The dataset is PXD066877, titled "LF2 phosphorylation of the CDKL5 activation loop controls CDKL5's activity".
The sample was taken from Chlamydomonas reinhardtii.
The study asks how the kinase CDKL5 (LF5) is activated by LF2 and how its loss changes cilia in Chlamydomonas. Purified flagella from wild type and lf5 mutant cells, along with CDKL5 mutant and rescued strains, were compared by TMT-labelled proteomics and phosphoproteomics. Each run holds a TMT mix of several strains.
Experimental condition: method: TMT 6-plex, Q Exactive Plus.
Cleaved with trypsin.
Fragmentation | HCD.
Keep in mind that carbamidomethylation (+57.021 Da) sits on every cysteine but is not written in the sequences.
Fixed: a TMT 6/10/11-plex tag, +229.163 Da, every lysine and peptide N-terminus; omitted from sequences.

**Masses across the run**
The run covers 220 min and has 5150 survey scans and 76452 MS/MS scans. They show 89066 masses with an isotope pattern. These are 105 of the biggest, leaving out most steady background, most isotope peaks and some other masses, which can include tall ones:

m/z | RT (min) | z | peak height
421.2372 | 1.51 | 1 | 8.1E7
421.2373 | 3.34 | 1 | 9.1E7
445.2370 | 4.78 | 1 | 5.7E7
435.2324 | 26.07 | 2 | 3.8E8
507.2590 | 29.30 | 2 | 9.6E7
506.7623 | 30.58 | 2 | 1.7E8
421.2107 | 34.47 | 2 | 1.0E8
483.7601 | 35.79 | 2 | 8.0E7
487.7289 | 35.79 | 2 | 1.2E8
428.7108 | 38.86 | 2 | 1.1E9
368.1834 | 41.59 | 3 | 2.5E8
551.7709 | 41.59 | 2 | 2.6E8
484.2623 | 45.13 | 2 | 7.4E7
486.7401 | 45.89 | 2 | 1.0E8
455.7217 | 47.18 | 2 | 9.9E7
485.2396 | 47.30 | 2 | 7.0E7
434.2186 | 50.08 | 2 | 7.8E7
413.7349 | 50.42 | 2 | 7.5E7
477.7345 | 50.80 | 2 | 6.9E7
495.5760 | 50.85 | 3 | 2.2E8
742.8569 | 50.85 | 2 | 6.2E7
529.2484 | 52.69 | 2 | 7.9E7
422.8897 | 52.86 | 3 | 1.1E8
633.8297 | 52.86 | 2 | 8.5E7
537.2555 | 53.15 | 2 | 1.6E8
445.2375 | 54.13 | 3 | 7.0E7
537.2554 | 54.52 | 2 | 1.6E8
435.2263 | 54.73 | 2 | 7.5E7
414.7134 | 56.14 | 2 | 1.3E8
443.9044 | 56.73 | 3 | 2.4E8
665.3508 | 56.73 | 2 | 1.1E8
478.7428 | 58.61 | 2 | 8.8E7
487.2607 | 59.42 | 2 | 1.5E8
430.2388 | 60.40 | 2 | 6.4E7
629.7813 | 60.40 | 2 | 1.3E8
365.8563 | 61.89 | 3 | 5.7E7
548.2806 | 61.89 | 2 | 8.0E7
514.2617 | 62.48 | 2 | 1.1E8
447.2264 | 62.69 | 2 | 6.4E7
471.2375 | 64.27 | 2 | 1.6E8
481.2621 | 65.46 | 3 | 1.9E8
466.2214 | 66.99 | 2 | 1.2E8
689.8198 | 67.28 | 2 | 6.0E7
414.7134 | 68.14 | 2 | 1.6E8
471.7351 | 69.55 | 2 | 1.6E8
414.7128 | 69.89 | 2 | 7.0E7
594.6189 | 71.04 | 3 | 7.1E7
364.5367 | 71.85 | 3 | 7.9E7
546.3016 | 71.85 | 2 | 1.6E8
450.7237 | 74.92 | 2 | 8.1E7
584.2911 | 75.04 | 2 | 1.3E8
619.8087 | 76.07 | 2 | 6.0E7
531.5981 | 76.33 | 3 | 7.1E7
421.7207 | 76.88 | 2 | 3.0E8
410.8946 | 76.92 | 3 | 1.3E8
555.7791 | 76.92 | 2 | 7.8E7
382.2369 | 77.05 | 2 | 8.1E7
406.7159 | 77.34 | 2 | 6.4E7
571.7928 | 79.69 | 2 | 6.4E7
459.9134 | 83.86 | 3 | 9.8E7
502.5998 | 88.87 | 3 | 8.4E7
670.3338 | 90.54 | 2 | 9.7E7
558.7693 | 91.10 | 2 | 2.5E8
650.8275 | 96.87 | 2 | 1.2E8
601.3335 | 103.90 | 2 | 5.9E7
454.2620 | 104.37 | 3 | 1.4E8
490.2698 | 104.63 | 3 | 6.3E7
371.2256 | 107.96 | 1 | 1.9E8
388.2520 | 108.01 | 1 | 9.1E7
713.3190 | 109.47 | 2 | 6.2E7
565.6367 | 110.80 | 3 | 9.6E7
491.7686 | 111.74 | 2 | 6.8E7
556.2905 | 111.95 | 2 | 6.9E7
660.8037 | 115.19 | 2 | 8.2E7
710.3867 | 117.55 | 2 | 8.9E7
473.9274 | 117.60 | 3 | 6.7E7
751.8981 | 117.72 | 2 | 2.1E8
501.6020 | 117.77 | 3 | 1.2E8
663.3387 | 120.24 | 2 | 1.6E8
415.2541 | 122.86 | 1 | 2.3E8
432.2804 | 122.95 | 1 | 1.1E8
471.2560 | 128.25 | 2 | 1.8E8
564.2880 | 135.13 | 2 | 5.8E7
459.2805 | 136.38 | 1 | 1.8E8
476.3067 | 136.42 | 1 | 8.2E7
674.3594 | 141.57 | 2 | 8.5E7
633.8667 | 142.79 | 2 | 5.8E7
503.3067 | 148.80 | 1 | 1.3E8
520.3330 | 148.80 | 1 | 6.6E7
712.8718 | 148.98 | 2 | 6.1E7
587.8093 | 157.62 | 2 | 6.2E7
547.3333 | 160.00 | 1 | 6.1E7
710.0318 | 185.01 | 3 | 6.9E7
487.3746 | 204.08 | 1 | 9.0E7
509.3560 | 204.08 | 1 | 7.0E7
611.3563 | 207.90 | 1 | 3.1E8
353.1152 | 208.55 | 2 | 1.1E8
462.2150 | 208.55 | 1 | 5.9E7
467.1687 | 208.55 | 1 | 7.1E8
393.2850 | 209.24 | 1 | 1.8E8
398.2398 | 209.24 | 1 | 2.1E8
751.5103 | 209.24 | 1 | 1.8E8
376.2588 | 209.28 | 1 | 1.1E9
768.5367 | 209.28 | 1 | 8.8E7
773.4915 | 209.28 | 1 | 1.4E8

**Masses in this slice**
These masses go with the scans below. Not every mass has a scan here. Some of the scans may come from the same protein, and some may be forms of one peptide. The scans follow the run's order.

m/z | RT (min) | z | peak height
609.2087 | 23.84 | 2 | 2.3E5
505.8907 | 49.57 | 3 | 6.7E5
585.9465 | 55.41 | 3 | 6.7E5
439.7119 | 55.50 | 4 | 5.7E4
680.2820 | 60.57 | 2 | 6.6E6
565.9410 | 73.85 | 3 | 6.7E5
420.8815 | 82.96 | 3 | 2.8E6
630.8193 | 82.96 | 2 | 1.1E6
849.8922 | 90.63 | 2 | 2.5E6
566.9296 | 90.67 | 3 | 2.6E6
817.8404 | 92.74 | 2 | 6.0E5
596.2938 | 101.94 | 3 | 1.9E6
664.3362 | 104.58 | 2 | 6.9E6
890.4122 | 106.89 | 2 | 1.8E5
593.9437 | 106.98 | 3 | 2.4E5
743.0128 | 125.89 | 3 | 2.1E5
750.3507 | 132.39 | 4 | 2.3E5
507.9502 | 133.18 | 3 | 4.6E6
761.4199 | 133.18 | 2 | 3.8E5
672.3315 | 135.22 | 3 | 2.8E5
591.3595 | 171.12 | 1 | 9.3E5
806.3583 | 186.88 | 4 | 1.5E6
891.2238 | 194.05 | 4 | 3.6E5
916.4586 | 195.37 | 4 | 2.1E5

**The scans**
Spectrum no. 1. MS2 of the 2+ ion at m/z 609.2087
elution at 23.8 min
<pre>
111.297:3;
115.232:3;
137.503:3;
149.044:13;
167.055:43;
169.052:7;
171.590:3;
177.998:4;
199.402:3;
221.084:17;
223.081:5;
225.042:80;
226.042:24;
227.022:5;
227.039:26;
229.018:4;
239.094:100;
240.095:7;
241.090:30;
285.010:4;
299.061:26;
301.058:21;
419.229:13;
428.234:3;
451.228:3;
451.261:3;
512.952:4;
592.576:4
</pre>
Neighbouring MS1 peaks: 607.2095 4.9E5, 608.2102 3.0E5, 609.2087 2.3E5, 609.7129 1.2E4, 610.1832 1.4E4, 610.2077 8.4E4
Fragment assignments: no ion series assigned
Peptide candidates: unknown

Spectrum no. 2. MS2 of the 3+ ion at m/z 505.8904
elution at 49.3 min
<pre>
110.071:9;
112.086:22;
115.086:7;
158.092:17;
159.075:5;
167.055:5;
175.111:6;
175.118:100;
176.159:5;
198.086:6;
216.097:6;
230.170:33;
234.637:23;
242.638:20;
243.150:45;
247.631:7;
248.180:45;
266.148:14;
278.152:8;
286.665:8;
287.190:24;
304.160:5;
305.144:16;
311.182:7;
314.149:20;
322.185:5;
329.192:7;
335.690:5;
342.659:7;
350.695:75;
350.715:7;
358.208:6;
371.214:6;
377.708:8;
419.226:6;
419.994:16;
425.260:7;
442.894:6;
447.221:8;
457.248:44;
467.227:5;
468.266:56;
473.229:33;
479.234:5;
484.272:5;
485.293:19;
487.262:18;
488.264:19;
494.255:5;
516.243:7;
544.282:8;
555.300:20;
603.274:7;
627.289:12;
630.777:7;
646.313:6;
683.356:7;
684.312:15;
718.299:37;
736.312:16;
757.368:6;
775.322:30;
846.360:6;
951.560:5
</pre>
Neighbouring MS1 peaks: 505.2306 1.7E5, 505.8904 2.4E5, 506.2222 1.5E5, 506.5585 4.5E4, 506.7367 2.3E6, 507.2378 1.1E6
Fragment assignments: 175.118 y1, 350.695 y7++, 468.266 y4-NH3, 243.150 y4++, 718.299 b5-H3PO4, 230.170 whole tag, 473.229 prec-H3PO4+++, 775.322 b6-H3PO4, 287.190 b1, 234.637 y4-NH3++, 112.086 R-NH3 immonium, 555.300 y5-NH3, 485.293 y4, 158.092 y1-NH3, 286.665 y5++, 278.152 y5-NH3++, 447.221 b2, 311.182 internal PGR, 516.243 b3-H3PO4, 683.356 y7-NH3, 603.274 b4-H3PO4, 216.097 internal GAS, 846.360 b7-H3PO4, 419.226 a2, 371.214 y3-NH3, 198.086 internal GAS-H2O, 322.185 y6++, 159.075 internal AS
Peptide candidates:
1. GCS[+79.9663]SDGASPGRR (confidence 0.65)
2. GCSS[+79.9663]DGASPGRR (confidence 0.35)
The fragments leave the site open.

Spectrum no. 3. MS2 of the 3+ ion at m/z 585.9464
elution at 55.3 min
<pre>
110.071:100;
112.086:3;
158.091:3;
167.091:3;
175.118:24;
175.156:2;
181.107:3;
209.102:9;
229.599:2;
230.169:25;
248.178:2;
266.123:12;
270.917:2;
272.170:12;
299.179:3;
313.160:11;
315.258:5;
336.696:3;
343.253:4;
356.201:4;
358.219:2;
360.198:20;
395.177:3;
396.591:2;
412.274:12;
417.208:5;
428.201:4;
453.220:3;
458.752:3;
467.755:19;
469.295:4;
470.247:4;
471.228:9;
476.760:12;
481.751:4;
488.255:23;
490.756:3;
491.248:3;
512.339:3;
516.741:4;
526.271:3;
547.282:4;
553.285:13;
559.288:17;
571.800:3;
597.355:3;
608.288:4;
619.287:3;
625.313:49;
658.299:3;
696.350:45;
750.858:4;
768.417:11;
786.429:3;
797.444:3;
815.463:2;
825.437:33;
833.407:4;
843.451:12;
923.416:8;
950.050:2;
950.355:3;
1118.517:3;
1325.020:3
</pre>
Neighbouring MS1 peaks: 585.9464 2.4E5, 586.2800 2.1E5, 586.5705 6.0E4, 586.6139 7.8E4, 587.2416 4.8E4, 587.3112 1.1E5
Fragment assignments: 110.071 H immonium, 625.313 y5, 696.350 y6, 825.437 b9-H3PO4, 230.169 whole tag, 175.118 y1, 488.255 y4, 360.198 y3, 553.285 prec-H3PO4+++, 266.123 internal HQ, 412.274 b2-H3PO4, 313.160 y5++, 768.417 b8-H3PO4, 209.102 internal HA, 471.228 y4-NH3, 923.416 b9, 315.258 a1, 417.208 y7++, 343.253 b1, 469.295 b3-H3PO4, 481.751 b10-H3PO4++, 833.407 y7, 470.247 y4-H2O, 608.288 y5-NH3, 658.299 y15-H3PO4++, 1118.517 y12, 158.091 y1-NH3, 597.355 b5-H3PO4, 112.086 R-NH3 immonium, 181.107 internal HA-CO
Peptide candidates:
1. IS[+79.9663]GAGGGGGHAHQGQR (confidence 0.99)

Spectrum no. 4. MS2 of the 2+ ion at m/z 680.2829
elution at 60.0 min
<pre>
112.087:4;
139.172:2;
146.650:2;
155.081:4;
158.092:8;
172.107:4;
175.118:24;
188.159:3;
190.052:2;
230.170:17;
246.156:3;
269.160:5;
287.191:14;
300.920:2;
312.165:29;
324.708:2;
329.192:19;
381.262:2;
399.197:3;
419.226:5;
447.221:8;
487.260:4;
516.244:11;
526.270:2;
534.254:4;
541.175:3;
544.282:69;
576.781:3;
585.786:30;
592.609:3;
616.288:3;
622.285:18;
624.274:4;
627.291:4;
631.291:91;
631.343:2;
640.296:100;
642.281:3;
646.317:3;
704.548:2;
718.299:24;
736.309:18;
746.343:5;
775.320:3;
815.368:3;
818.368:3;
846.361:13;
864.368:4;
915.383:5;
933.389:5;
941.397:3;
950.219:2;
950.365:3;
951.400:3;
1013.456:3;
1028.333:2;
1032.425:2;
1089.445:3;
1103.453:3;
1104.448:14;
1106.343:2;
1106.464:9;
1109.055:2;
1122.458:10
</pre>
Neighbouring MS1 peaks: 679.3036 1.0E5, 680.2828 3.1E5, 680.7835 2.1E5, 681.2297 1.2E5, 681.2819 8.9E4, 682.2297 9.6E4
Fragment assignments: 631.291 prec-H3PO4++, 544.282 y6, 312.165 y3-NH3, 718.299 b5-H3PO4, 175.118 y1, 329.192 y3, 230.170 whole tag, 287.191 b1, 846.361 b7-H3PO4, 516.244 b3-H3PO4, 447.221 b2, 158.092 y1-NH3, 419.226 a2, 933.389 b8-H3PO4, 746.343 y8, 112.087 R-NH3 immonium, 155.081 internal PG, 487.260 y5, 815.368 y9-H3PO4, 399.197 y4-NH3, 642.281 y7-NH3, 775.320 b6-H3PO4, 526.270 y6-H2O
Peptide candidates:
1. GCS[+79.9663]SDGASPGR (confidence 0.90)
2. GCSS[+79.9663]DGASPGR (confidence 0.10)
The fragments leave the site open.

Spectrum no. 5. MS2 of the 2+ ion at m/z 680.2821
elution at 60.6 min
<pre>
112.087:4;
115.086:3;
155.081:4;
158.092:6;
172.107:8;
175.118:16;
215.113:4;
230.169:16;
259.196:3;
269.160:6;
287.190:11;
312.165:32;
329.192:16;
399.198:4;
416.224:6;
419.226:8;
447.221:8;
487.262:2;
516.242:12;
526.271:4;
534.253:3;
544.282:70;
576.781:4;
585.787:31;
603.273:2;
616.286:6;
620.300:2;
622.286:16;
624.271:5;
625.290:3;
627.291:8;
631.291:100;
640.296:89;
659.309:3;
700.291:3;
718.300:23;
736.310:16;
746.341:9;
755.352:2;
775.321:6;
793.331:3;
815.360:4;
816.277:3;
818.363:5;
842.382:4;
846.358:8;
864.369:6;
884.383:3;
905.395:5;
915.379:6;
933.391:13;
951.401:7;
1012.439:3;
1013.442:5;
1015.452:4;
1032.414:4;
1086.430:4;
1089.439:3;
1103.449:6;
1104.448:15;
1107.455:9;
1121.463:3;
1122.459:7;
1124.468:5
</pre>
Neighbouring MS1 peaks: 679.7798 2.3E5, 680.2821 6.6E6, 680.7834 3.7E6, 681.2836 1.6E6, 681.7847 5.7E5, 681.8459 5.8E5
The same precursor as scan 4. Shared peaks include scan 4's b1, b2, y1, y3, y5, y6 and y8.
Fragment assignments: 631.291 prec-H3PO4++, 544.282 y6, 312.165 y3-NH3, 718.300 b5-H3PO4, 329.192 y3, 175.118 y1, 230.169 whole tag, 933.391 b8-H3PO4, 516.242 b3-H3PO4, 287.190 b1, 746.341 y8, 846.358 b7-H3PO4, 447.221 b2, 419.226 a2, 416.224 y4, 775.321 b6-H3PO4, 158.092 y1-NH3, 155.081 internal PG, 815.360 y9-H3PO4, 112.087 R-NH3 immonium, 215.113 y2-NH3, 526.271 y6-H2O, 399.198 y4-NH3, 259.196 a1, 659.309 y7, 816.277 b5, 487.262 y5, 603.273 b4-H3PO4
Peptide candidates:
1. GCS[+79.9663]SDGASPGR (confidence 0.85)
2. GCSS[+79.9663]DGASPGR (confidence 0.10)
The fragments leave the site open.

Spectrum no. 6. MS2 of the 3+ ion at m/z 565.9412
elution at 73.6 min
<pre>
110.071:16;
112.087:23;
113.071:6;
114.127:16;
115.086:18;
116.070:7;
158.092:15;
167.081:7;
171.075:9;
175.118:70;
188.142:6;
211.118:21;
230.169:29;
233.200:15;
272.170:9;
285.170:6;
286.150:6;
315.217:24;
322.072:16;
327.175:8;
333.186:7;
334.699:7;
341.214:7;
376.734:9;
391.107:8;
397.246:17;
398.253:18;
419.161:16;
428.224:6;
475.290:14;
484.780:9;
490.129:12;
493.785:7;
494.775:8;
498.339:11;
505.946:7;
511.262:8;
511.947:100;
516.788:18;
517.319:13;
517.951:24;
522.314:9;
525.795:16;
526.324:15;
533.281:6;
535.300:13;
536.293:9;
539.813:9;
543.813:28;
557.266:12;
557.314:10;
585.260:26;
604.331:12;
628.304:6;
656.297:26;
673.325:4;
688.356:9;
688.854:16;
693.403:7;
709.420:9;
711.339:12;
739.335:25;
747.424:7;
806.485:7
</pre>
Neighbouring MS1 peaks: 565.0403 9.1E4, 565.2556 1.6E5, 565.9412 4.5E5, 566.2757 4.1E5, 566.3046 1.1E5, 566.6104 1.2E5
Fragment assignments: no ion series assigned
Peptide candidates: not identified

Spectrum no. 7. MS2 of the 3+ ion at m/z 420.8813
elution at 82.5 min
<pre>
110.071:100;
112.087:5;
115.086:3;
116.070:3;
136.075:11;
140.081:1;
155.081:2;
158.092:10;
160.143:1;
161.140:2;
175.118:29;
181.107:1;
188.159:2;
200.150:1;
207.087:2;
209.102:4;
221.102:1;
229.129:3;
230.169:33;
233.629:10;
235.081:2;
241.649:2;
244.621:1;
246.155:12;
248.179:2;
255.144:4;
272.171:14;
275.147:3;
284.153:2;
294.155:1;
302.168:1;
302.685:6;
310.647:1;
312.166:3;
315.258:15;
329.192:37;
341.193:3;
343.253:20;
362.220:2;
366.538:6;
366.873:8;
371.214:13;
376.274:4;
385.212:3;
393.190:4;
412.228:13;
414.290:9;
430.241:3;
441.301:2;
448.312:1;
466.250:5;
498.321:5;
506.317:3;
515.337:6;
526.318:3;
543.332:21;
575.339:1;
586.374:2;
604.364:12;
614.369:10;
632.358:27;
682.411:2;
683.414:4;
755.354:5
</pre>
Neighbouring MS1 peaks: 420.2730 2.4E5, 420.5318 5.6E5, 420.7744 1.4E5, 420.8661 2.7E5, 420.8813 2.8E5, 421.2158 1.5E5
Fragment assignments: 110.071 H immonium, 230.169 whole tag, 175.118 y1, 543.332 b3, 343.253 b1, 315.258 a1, 272.171 y2, 412.228 y4-H3PO4, 614.369 b4, 158.092 y1-NH3, 414.290 b2, 515.337 a3, 112.087 R-NH3 immonium, 209.102 internal AH, 255.144 y2-NH3, 275.147 y5-H3PO4++, 341.193 y3-H3PO4, 586.374 a4, 181.107 internal AH-CO
Peptide candidates:
1. LAEAHAS[+79.9663]PR (confidence 0.99)

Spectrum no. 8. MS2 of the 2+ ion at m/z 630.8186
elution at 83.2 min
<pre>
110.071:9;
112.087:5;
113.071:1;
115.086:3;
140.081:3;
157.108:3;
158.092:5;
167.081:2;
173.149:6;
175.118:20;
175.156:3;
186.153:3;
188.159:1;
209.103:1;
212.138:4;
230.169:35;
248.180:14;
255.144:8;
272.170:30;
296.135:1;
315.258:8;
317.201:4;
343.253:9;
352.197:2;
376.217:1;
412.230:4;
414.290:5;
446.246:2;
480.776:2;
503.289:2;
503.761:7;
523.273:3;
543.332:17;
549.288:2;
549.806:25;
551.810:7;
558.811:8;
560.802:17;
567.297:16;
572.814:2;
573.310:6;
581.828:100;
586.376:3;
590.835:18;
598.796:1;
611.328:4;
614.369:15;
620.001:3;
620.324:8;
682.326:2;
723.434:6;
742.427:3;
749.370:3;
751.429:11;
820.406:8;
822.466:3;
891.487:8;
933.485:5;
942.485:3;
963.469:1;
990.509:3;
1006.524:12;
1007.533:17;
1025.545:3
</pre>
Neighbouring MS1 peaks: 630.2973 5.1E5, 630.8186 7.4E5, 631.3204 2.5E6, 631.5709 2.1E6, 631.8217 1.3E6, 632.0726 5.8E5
The same neutral mass as scan 7, in a different charge state. The peaks in common include scan 7's b1, b2, b3, b4, y1 and y2.
Fragment assignments: 581.828 prec-H3PO4++, 230.169 whole tag, 272.170 y2, 175.118 y1, 543.332 b3, 614.369 b4, 751.429 b5, 110.071 H immonium, 343.253 b1, 620.324 y6-H3PO4, 255.144 y2-NH3, 315.258 a1, 820.406 y8-H3PO4, 891.487 b7-H3PO4, 723.434 a5, 158.092 y1-NH3, 112.087 R-NH3 immonium, 414.290 b2, 412.230 y4-H3PO4, 822.466 b6, 586.376 a4, 749.370 y7-H3PO4, 157.108 y1-H2O, 446.246 b7-H3PO4++, 549.288 y5-H3PO4, 376.217 b5++, 209.103 internal AH
Peptide candidates:
1. LAEAHAS[+79.9663]PR (confidence 0.99)

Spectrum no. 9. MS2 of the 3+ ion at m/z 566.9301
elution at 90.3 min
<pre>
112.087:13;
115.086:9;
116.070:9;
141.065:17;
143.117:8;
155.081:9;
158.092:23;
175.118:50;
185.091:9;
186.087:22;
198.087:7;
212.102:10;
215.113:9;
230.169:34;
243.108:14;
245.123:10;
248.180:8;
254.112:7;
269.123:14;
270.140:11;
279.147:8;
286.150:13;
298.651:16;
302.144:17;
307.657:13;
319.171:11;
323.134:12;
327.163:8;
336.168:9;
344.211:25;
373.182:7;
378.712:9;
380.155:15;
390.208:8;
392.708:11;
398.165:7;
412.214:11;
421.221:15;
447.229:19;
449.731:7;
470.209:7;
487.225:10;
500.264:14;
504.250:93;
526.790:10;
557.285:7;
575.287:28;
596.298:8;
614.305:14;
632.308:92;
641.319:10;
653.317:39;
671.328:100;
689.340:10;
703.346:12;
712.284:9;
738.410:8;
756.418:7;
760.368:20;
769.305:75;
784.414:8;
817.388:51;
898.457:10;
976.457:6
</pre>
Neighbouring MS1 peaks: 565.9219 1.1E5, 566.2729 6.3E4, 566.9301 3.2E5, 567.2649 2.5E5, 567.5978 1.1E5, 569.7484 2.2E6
Fragment assignments: 671.328 b6-H3PO4, 504.250 y6, 632.308 y8, 769.305 b6, 817.388 y11, 175.118 y1, 230.169 whole tag, 575.287 y7, 344.211 b1, 158.092 y1-NH3, 186.087 internal GGA, 760.368 y10, 447.229 y5, 302.144 y3-NH3, 500.264 b3-H3PO4, 614.305 b5-H3PO4, 243.108 internal GGAG, 112.087 R-NH3 immonium, 703.346 y9, 319.171 y3, 898.457 b9-H3PO4, 245.123 y2-NH3, 487.225 y6-NH3, 712.284 b5, 215.113 y5-H2O++, 784.414 b7-H3PO4, 390.208 y4, 557.285 b4-H3PO4, 373.182 y4-NH3
Peptide candidates:
1. NS[+79.9663]SGGGLGGAGAGGAGSR (confidence 0.60)
2. NSS[+79.9663]GGGLGGAGAGGAGSR (confidence 0.40)
The fragments leave the site open.

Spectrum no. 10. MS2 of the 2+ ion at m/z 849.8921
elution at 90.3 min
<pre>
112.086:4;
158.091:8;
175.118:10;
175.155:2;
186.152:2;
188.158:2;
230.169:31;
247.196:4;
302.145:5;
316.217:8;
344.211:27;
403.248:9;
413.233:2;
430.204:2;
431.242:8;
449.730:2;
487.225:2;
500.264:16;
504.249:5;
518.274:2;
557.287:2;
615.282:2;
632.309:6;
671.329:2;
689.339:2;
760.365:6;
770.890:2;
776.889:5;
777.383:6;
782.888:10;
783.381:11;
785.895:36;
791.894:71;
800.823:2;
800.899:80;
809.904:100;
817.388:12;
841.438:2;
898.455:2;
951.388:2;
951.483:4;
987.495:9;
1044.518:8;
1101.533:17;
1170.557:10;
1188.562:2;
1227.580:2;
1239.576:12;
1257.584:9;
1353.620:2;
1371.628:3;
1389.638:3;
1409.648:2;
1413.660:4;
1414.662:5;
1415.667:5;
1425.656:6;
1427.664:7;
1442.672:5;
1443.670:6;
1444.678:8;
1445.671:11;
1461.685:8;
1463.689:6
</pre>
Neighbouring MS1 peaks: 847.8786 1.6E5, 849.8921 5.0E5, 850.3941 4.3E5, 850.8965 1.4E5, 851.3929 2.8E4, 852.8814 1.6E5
Fragment assignments: 800.899 prec-H3PO4++, 230.169 whole tag, 344.211 b1, 1101.533 y15, 500.264 b3-H3PO4, 817.388 y11, 1170.557 y16-H3PO4, 175.118 y1, 1257.584 y17-H3PO4, 403.248 a2, 987.495 y13, 316.217 a1, 158.091 y1-NH3, 431.242 b2, 1044.518 y14, 632.309 y8, 760.365 y10, 302.145 y3-NH3, 504.249 y6, 112.086 R-NH3 immonium, 413.233 b2-H2O, 898.455 b9-H3PO4, 671.329 b6-H3PO4, 487.225 y6-NH3, 841.438 b8-H3PO4, 615.282 y8-NH3, 557.287 b4-H3PO4, 430.204 y5-NH3
Peptide candidates:
1. NSS[+79.9663]GGGLGGAGAGGAGSR (confidence 0.90)
2. NS[+79.9663]SGGGLGGAGAGGAGSR (confidence 0.10)
The fragments leave the site open.

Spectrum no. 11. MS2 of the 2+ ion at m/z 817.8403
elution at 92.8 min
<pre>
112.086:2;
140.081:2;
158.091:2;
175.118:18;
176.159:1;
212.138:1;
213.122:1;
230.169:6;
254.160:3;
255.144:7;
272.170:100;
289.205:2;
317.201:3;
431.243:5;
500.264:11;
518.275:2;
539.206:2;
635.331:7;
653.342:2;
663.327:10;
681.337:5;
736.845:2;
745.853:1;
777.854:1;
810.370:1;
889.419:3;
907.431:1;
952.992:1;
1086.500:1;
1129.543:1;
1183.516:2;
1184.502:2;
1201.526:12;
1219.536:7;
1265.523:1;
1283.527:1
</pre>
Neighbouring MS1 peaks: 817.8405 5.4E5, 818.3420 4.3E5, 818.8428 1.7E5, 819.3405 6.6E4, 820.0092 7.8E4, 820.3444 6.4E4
Fragment assignments: 272.170 y2, 175.118 y1, 500.264 b3-H3PO4, 663.327 b4-H3PO4, 255.144 y2-NH3, 230.169 whole tag, 431.243 b2, 254.160 y2-H2O, 317.201 b1, 889.419 b6-H3PO4, 158.091 y1-NH3, 112.086 R-NH3 immonium, 289.205 a1, 810.370 y7-CH4SO, 1265.523 b9-H3PO4
Peptide candidates:
1. SNS[+79.9663]YPEM[+15.9949]NDPR (confidence 0.70)

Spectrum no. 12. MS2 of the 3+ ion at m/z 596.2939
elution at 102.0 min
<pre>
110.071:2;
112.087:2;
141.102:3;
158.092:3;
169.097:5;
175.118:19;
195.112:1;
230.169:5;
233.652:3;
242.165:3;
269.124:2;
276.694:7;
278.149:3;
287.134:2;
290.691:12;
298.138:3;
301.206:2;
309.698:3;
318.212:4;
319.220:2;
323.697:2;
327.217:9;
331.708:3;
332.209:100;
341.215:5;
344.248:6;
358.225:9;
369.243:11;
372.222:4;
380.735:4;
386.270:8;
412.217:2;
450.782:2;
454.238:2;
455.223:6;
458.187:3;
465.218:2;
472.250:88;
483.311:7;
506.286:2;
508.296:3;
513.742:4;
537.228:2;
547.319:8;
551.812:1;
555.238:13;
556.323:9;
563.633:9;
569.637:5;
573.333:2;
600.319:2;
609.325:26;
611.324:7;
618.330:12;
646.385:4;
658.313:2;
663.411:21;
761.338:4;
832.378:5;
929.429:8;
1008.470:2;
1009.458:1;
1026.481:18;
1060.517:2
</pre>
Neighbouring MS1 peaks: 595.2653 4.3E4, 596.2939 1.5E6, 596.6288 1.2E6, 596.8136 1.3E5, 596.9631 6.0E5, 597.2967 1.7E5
Fragment assignments: 332.209 b4-H3PO4++, 472.250 y4, 609.325 b10-H3PO4++, 663.411 b4-H3PO4, 175.118 y1, 1026.481 y10, 555.238 internal PPASSD, 290.691 b3++, 563.633 prec-H3PO4+++, 386.270 b1, 929.429 y9, 455.223 y4-NH3, 832.378 y8, 230.169 whole tag, 169.097 internal PA, 513.742 y10++, 380.735 b5-H3PO4++, 761.338 y7, 233.652 b2-NH3++, 242.165 b2++, 458.187 internal PASSD, 141.102 internal PA-CO, 508.296 b8-H3PO4++, 158.092 y1-NH3, 298.138 internal PAE, 658.313 b10++, 287.134 y2-NH3, 465.218 y9++, 1008.470 y10-H2O, 454.238 y4-H2O, 112.087 R-NH3 immonium, 1009.458 y10-NH3, 195.112 internal PP, 551.812 b9-H3PO4++
Peptide candidates:
1. RPPT[+79.9663]PPASSDPAER (confidence 0.99)

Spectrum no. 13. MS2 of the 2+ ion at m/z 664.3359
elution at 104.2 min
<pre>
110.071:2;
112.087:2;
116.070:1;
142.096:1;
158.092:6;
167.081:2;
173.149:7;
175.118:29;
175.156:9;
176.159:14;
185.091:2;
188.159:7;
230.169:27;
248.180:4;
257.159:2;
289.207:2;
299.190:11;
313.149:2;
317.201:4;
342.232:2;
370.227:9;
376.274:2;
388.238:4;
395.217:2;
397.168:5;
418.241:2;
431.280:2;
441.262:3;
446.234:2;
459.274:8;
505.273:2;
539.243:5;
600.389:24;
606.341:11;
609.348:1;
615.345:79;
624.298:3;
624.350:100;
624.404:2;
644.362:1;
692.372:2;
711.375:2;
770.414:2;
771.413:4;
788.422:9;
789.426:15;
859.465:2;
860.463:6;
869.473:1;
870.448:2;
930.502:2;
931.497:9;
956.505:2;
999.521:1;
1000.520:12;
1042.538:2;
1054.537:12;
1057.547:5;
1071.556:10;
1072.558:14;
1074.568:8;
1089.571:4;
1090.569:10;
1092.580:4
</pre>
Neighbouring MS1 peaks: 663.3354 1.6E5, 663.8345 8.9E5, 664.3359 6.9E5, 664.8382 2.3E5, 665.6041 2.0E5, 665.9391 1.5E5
Fragment assignments: 175.118 y1, 230.169 whole tag, 789.426 y8 13C, 788.422 y8, 370.227 b2-H3PO4, 158.092 y1-NH3, 860.463 y9 13C, 539.243 b3, 397.168 b1, 771.413 y8-H2O 13C, 441.262 b3-H3PO4, 257.159 y2-NH3, 930.502 y10, 112.087 R-NH3 immonium, 859.465 y9, 418.241 y4, 770.414 y8-H2O, 505.273 y5
Peptide candidates:
1. S[+79.9663]AAPSVSGSVR selected as M+1 (confidence 0.85)

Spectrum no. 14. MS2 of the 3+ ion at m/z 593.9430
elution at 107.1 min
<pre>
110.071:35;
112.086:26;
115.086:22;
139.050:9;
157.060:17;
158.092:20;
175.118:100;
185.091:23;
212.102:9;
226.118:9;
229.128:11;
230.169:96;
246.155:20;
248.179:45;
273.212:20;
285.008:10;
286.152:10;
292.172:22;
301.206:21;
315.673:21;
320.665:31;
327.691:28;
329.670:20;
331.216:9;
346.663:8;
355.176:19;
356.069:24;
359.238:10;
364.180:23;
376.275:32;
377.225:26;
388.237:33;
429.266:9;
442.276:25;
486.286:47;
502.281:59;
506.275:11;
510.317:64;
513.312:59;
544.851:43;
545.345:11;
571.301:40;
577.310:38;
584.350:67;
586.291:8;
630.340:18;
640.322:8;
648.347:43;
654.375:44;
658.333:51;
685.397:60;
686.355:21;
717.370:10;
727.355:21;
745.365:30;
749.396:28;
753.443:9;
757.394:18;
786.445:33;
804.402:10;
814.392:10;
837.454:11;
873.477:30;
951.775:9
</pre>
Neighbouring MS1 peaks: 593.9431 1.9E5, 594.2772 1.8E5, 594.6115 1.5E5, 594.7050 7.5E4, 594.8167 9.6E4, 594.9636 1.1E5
Fragment assignments: 175.118 y1, 230.169 whole tag, 584.350 y6-CH4SO, 685.397 y7-CH4SO, 513.312 y5-CH4SO, 502.281 b3, 658.333 b5-H3PO4, 648.347 y6, 571.301 b4-H3PO4, 577.310 y5, 388.237 b2, 786.445 y8-CH4SO, 745.365 b6-H3PO4, 873.477 y9-CH4SO, 749.396 y7, 112.086 R-NH3 immonium, 442.276 y4-CH4SO, 246.155 y2, 158.092 y1-NH3, 506.275 y4, 229.128 y2-NH3, 359.238 y3, 331.216 b1
Peptide candidates:
1. TGNS[+79.9663]SSSTTAAM[+15.9949]IAR (confidence 0.85)
2. TGNSS[+79.9663]SSTTAAM[+15.9949]IAR (confidence 0.10)
The fragments leave the site open.

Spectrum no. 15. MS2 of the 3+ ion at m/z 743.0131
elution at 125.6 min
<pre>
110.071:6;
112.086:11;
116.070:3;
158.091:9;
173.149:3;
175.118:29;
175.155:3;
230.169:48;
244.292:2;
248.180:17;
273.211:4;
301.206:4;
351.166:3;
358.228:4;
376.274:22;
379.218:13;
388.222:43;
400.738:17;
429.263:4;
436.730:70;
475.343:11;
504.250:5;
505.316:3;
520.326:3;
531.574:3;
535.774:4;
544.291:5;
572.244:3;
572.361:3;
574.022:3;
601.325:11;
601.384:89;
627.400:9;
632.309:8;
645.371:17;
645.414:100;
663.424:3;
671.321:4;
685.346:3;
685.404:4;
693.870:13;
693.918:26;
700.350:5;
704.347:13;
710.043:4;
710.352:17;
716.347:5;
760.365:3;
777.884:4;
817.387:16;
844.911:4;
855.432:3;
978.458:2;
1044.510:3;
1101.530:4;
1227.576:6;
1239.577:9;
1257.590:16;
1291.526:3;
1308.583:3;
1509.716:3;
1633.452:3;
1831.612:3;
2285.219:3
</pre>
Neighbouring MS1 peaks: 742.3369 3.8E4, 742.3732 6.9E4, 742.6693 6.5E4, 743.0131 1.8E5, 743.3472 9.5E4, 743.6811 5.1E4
Compared with scan 10, the neutral mass is about 528.25 Da heavier. Shared peaks include scan 10's y1, y6, y8, y10, y11, y14 and y15.
Fragment assignments: 436.730 b5++, 230.169 whole tag, 175.118 y1, 710.352 prec-H3PO4+++, 1257.590 y17-H3PO4, 817.387 y11, 379.218 b4++, 112.086 R-NH3 immonium, 601.325 b3, 158.091 y1-NH3, 632.309 y8, 504.250 y6, 777.884 b15-H3PO4++, 1101.530 y15, 358.228 b1, 760.365 y10, 1044.510 y14, 855.432 b5-NH3
Peptide candidates:
1. QGWRN[+0.9840]S[+79.9663]SGGGLGGAGAGGAGSR (confidence 0.90)

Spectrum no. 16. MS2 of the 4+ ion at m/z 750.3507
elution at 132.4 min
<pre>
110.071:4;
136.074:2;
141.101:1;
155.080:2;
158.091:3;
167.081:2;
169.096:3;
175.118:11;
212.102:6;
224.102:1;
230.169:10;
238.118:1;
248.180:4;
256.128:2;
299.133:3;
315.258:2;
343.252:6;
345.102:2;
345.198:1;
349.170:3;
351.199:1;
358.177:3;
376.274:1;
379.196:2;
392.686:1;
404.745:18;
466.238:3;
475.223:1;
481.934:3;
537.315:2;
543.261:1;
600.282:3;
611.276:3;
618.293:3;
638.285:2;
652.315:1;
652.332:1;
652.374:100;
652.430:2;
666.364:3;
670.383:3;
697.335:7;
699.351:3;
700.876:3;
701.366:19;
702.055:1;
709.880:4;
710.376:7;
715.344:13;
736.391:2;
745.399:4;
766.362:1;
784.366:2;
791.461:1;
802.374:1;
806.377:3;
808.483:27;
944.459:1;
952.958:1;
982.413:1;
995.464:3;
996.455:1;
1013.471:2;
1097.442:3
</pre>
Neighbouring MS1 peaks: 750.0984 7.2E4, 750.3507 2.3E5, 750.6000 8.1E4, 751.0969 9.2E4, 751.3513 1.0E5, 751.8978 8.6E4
Fragment assignments: no ion series assigned
Peptide candidates: unidentified

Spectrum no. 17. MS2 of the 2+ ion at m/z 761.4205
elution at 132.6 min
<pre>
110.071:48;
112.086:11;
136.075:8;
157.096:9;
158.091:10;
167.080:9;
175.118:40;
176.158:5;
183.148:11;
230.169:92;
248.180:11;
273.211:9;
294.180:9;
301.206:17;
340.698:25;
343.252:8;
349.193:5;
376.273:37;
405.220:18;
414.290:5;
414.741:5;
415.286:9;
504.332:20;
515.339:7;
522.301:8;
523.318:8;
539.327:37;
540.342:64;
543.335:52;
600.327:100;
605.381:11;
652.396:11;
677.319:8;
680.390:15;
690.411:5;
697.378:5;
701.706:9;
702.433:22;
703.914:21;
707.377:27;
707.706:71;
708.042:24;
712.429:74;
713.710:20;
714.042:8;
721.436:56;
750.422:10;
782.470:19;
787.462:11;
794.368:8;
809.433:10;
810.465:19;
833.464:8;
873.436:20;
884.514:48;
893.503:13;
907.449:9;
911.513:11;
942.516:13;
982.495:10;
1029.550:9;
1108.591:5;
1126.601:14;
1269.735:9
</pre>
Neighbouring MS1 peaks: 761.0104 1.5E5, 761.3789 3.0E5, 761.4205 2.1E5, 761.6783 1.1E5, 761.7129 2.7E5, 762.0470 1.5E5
Fragment assignments: 230.169 whole tag, 712.429 prec-H3PO4++, 540.342 b3-H3PO4, 884.514 y5, 376.273 y1, 504.332 y2, 301.206 b1, 787.462 y4, 112.086 R-NH3 immonium, 273.211 a1, 690.411 y3
Peptide candidates:
1. ART[+79.9663]PPWQK (confidence 0.99)

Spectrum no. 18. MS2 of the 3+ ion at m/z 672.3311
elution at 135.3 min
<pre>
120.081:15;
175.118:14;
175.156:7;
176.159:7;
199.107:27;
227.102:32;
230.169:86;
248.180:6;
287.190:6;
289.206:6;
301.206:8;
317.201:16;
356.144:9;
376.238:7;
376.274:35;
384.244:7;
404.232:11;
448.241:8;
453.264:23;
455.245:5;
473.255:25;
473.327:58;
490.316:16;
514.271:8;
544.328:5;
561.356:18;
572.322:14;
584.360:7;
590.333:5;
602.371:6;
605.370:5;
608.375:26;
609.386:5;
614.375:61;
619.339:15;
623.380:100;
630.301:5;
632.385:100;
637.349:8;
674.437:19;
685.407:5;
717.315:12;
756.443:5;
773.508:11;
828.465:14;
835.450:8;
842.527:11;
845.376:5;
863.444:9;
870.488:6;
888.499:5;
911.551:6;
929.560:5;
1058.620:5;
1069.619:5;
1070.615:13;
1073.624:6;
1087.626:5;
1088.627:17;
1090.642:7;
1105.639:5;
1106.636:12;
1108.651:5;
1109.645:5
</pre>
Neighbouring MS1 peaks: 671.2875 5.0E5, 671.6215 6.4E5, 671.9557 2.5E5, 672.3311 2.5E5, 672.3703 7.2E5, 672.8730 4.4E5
Fragment assignments: 230.169 whole tag, 473.327 y2, 376.274 y1, 453.264 b3-H3PO4, 828.465 y5, 717.315 b5-H2O, 863.444 b7-H3PO4, 637.349 b5-H3PO4, 384.244 b2, 584.360 y3-H2O, 287.190 b1, 602.371 y3
Peptide candidates:
1. GPS[+79.9663]PSPEPEPEEPK (confidence 0.95)
2. GPSPS[+79.9663]PEPEPEEPK (confidence 0.05)
The fragments leave the site open.

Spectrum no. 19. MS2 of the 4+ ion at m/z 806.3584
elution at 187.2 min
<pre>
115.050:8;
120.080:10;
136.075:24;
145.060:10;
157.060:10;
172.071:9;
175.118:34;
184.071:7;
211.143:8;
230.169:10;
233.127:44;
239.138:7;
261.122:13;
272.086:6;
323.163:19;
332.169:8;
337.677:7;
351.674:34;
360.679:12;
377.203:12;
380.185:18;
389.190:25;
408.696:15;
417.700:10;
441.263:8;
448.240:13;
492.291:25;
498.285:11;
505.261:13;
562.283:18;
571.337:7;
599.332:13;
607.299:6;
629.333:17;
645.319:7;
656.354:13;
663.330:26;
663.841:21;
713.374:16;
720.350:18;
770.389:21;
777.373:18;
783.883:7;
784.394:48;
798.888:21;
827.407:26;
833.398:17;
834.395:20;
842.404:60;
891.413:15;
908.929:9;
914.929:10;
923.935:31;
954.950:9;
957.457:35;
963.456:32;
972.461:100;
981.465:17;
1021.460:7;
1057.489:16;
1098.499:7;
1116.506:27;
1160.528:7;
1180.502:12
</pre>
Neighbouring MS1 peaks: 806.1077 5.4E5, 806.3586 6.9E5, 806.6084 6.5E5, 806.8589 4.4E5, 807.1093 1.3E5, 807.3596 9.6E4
Fragment assignments: no ion series assigned
Peptide candidates: unknown

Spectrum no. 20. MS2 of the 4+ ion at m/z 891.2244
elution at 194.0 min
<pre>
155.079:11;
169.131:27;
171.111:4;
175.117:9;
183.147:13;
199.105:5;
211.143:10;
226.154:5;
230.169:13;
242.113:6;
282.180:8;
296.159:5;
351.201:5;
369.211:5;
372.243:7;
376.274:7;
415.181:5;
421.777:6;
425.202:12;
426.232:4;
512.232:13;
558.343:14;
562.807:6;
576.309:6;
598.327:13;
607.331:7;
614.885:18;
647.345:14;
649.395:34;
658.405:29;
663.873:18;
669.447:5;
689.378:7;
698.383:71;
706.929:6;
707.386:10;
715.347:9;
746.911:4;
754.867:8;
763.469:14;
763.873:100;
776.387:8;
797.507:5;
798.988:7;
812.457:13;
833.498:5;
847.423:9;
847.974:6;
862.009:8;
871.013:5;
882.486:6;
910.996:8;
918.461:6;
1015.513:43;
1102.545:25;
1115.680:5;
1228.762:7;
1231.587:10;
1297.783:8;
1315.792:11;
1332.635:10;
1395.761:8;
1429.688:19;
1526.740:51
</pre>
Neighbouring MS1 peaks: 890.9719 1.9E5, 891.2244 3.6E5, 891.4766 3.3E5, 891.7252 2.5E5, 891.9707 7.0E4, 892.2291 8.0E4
Fragment assignments: 763.873 y16++, 698.383 b9-H2O++, 1526.740 y16, 1015.513 y11, 658.405 b9-H3PO4++, 1102.545 y12, 1429.688 y15, 663.873 b8++, 614.885 b8-H3PO4++, 763.469 b11-H3PO4++, 647.345 y7, 558.343 b7-H3PO4++, 812.457 b11++, 230.169 whole tag, 512.232 internal PPTES, 598.327 b7-H2O++, 183.147 internal PL-CO, 425.202 internal PPTE, 155.079 internal GP, 1315.792 b9-H3PO4, 1332.635 y14, 211.143 internal PL, 707.386 b9++, 1231.587 y13, 175.117 y1, 847.423 y9, 715.347 y15++, 282.180 internal PLA, 1395.761 b9-H2O, 776.387 y8, 754.867 y16-H2O++, 910.996 b14-H2O++, 1228.762 b8-H3PO4, 607.331 b7++, 798.988 b12-H3PO4++, 372.243 b3-H3PO4++, 847.974 b12++, 242.113 internal SGP, 421.777 b4-H3PO4++, 882.486 b13-H2O++, 562.807 b6-H2O++, 918.461 y10, 576.309 y6, 706.929 b10-H3PO4++, 199.105 internal PT, 871.013 b14-H3PO4++, 1115.680 b7-H3PO4, 296.159 internal PPT, 415.181 internal PTES, 351.201 internal GPVP, 369.211 internal ALSP, 171.111 internal GL, 746.911 b10-H2O++, 426.232 internal PLASG
Peptide candidates:
1. S[+79.9663]KSVTTALSPLASGPVPPTESPAAEASSGLGR selected as M+1 (confidence 0.70)
2. SKS[+79.9663]VTTALSPLASGPVPPTESPAAEASSGLGR selected as M+1 (confidence 0.25)
The fragments leave the site open.

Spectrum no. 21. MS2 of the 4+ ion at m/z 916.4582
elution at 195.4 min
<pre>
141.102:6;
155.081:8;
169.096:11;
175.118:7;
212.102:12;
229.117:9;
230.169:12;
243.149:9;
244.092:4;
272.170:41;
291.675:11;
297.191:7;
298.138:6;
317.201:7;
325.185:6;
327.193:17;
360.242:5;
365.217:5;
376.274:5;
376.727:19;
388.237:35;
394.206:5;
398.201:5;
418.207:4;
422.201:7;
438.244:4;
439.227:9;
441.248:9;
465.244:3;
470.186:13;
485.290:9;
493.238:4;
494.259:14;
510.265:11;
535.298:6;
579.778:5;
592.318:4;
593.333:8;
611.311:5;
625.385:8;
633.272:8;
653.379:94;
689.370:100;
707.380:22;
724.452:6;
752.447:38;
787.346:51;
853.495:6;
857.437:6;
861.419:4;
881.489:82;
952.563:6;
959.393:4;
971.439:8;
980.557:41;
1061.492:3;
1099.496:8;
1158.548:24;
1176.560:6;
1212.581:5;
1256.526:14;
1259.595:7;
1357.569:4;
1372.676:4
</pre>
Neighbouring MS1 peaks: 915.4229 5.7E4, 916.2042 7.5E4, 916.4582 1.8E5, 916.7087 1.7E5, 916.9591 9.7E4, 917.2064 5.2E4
Fragment assignments: 689.370 y7-H3PO4, 653.379 b5, 881.489 b7, 787.346 y7, 272.170 y2, 980.557 b8, 752.447 b6, 388.237 b2, 1158.548 y12-H3PO4, 1256.526 y12, 494.259 internal PPAVE, 470.186 internal PAEGD, 212.102 internal PGG, 230.169 whole tag, 510.265 internal PGGLNA, 169.096 internal AP, 439.227 internal PGGLN, 229.117 internal VE, 485.290 b3, 625.385 a5, 155.081 internal PG, 633.272 y5, 175.118 y1, 317.201 b1, 1259.595 y13-H3PO4, 141.102 internal AP-CO, 952.563 a8, 325.185 internal PGGL, 535.298 y5-H3PO4, 853.495 a7, 298.138 internal PAE, 724.452 a6, 360.242 a2, 579.778 y12-H3PO4++, 365.217 internal PPAV, 438.244 y4-H3PO4, 1357.569 y13, 861.419 y9-H3PO4, 244.092 internal DQ, 1372.676 y14-H3PO4, 592.318 y6-H3PO4, 959.393 y9, 1061.492 y11-H3PO4
Peptide candidates:
1. SAPPAVEVPGGLNATSGTDQLLTPAEGDPGPPS[+79.9663]PR selected as M+1 (confidence 0.95)

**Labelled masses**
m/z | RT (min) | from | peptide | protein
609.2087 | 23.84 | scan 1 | unknown | -
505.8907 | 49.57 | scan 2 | GCS[+79.9663]SDGASPGRR (site uncertain) | Uncharacterized protein (A0A2K3E4C8)
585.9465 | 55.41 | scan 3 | IS[+79.9663]GAGGGGGHAHQGQR | Uncharacterized protein (A0A2K3D6S4)
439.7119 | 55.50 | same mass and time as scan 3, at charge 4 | IS[+79.9663]GAGGGGGHAHQGQR | Uncharacterized protein (A0A2K3D6S4)
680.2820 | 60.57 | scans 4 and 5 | GCS[+79.9663]SDGASPGR (site uncertain) | Uncharacterized protein (A0A2K3E4C8)
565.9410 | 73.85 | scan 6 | unknown | -
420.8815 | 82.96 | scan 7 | LAEAHAS[+79.9663]PR | Uncharacterized protein (A0A2K3D6S4)
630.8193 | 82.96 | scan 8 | LAEAHAS[+79.9663]PR | Uncharacterized protein (A0A2K3D6S4)
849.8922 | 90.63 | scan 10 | NSS[+79.9663]GGGLGGAGAGGAGSR (site uncertain) | Uncharacterized protein (A0A2K3D6S4)
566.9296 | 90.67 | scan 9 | NS[+79.9663]SGGGLGGAGAGGAGSR (site uncertain) | Uncharacterized protein (A0A2K3D6S4)
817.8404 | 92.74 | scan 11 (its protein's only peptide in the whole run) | SNS[+79.9663]YPEM[+15.9949]NDPR (uncertain) | KATNA1, if the peptide is right (rests on one peptide)
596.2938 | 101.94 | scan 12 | RPPT[+79.9663]PPASSDPAER | Uncharacterized protein (A0A2K3D6S4)
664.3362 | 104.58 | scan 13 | S[+79.9663]AAPSVSGSVR selected as M+1 | SAM domain-containing protein (A0A2K3E531)
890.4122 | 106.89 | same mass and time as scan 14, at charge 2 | TGNS[+79.9663]SSSTTAAM[+15.9949]IAR (site uncertain) | Uncharacterized protein (A0A2K3D6S4)
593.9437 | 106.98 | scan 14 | TGNS[+79.9663]SSSTTAAM[+15.9949]IAR (site uncertain) | Uncharacterized protein (A0A2K3D6S4)
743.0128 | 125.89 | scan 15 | QGWRN[+0.9840]S[+79.9663]SGGGLGGAGAGGAGSR | Uncharacterized protein (A0A2K3D6S4)
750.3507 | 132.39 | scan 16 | unknown | -
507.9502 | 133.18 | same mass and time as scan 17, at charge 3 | ART[+79.9663]PPWQK | Uncharacterized protein (A0A2K3E4C8)
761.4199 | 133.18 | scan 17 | ART[+79.9663]PPWQK | Uncharacterized protein (A0A2K3E4C8)
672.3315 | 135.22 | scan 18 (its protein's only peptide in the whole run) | GPS[+79.9663]PSPEPEPEEPK (site uncertain) | Ubiquitin fusion degradation protein (A0A2K3CXE6) (rests on one peptide)
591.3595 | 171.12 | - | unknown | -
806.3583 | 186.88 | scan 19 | unknown | -
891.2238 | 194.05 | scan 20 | S[+79.9663]KSVTTALSPLASGPVPPTESPAAEASSGLGR selected as M+1 (site uncertain) | Uncharacterized protein (A0A2K3D6S4)
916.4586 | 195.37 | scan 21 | SAPPAVEVPGGLNATSGTDQLLTPAEGDPGPPS[+79.9663]PR selected as M+1 | Uncharacterized protein (A0A2K3D6S4)

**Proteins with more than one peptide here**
- Scans 2, 4, 5 and 17: 3 peptides of Uncharacterized protein (CHLRE_02g142066v5, A0A2K3E4C8). These scans cover residues 204-215 and 433-440 of its 625 residues.
- Scans 3, 7, 8, 9, 10, 12, 14, 15, 20 and 21: 8 peptides of Uncharacterized protein (CHLRE_12g542700v5, A0A2K3D6S4). These scans cover residues 180-214, 266-312, 482-503, 722-730, 743-756 and 1582-1597 of its 1736 residues.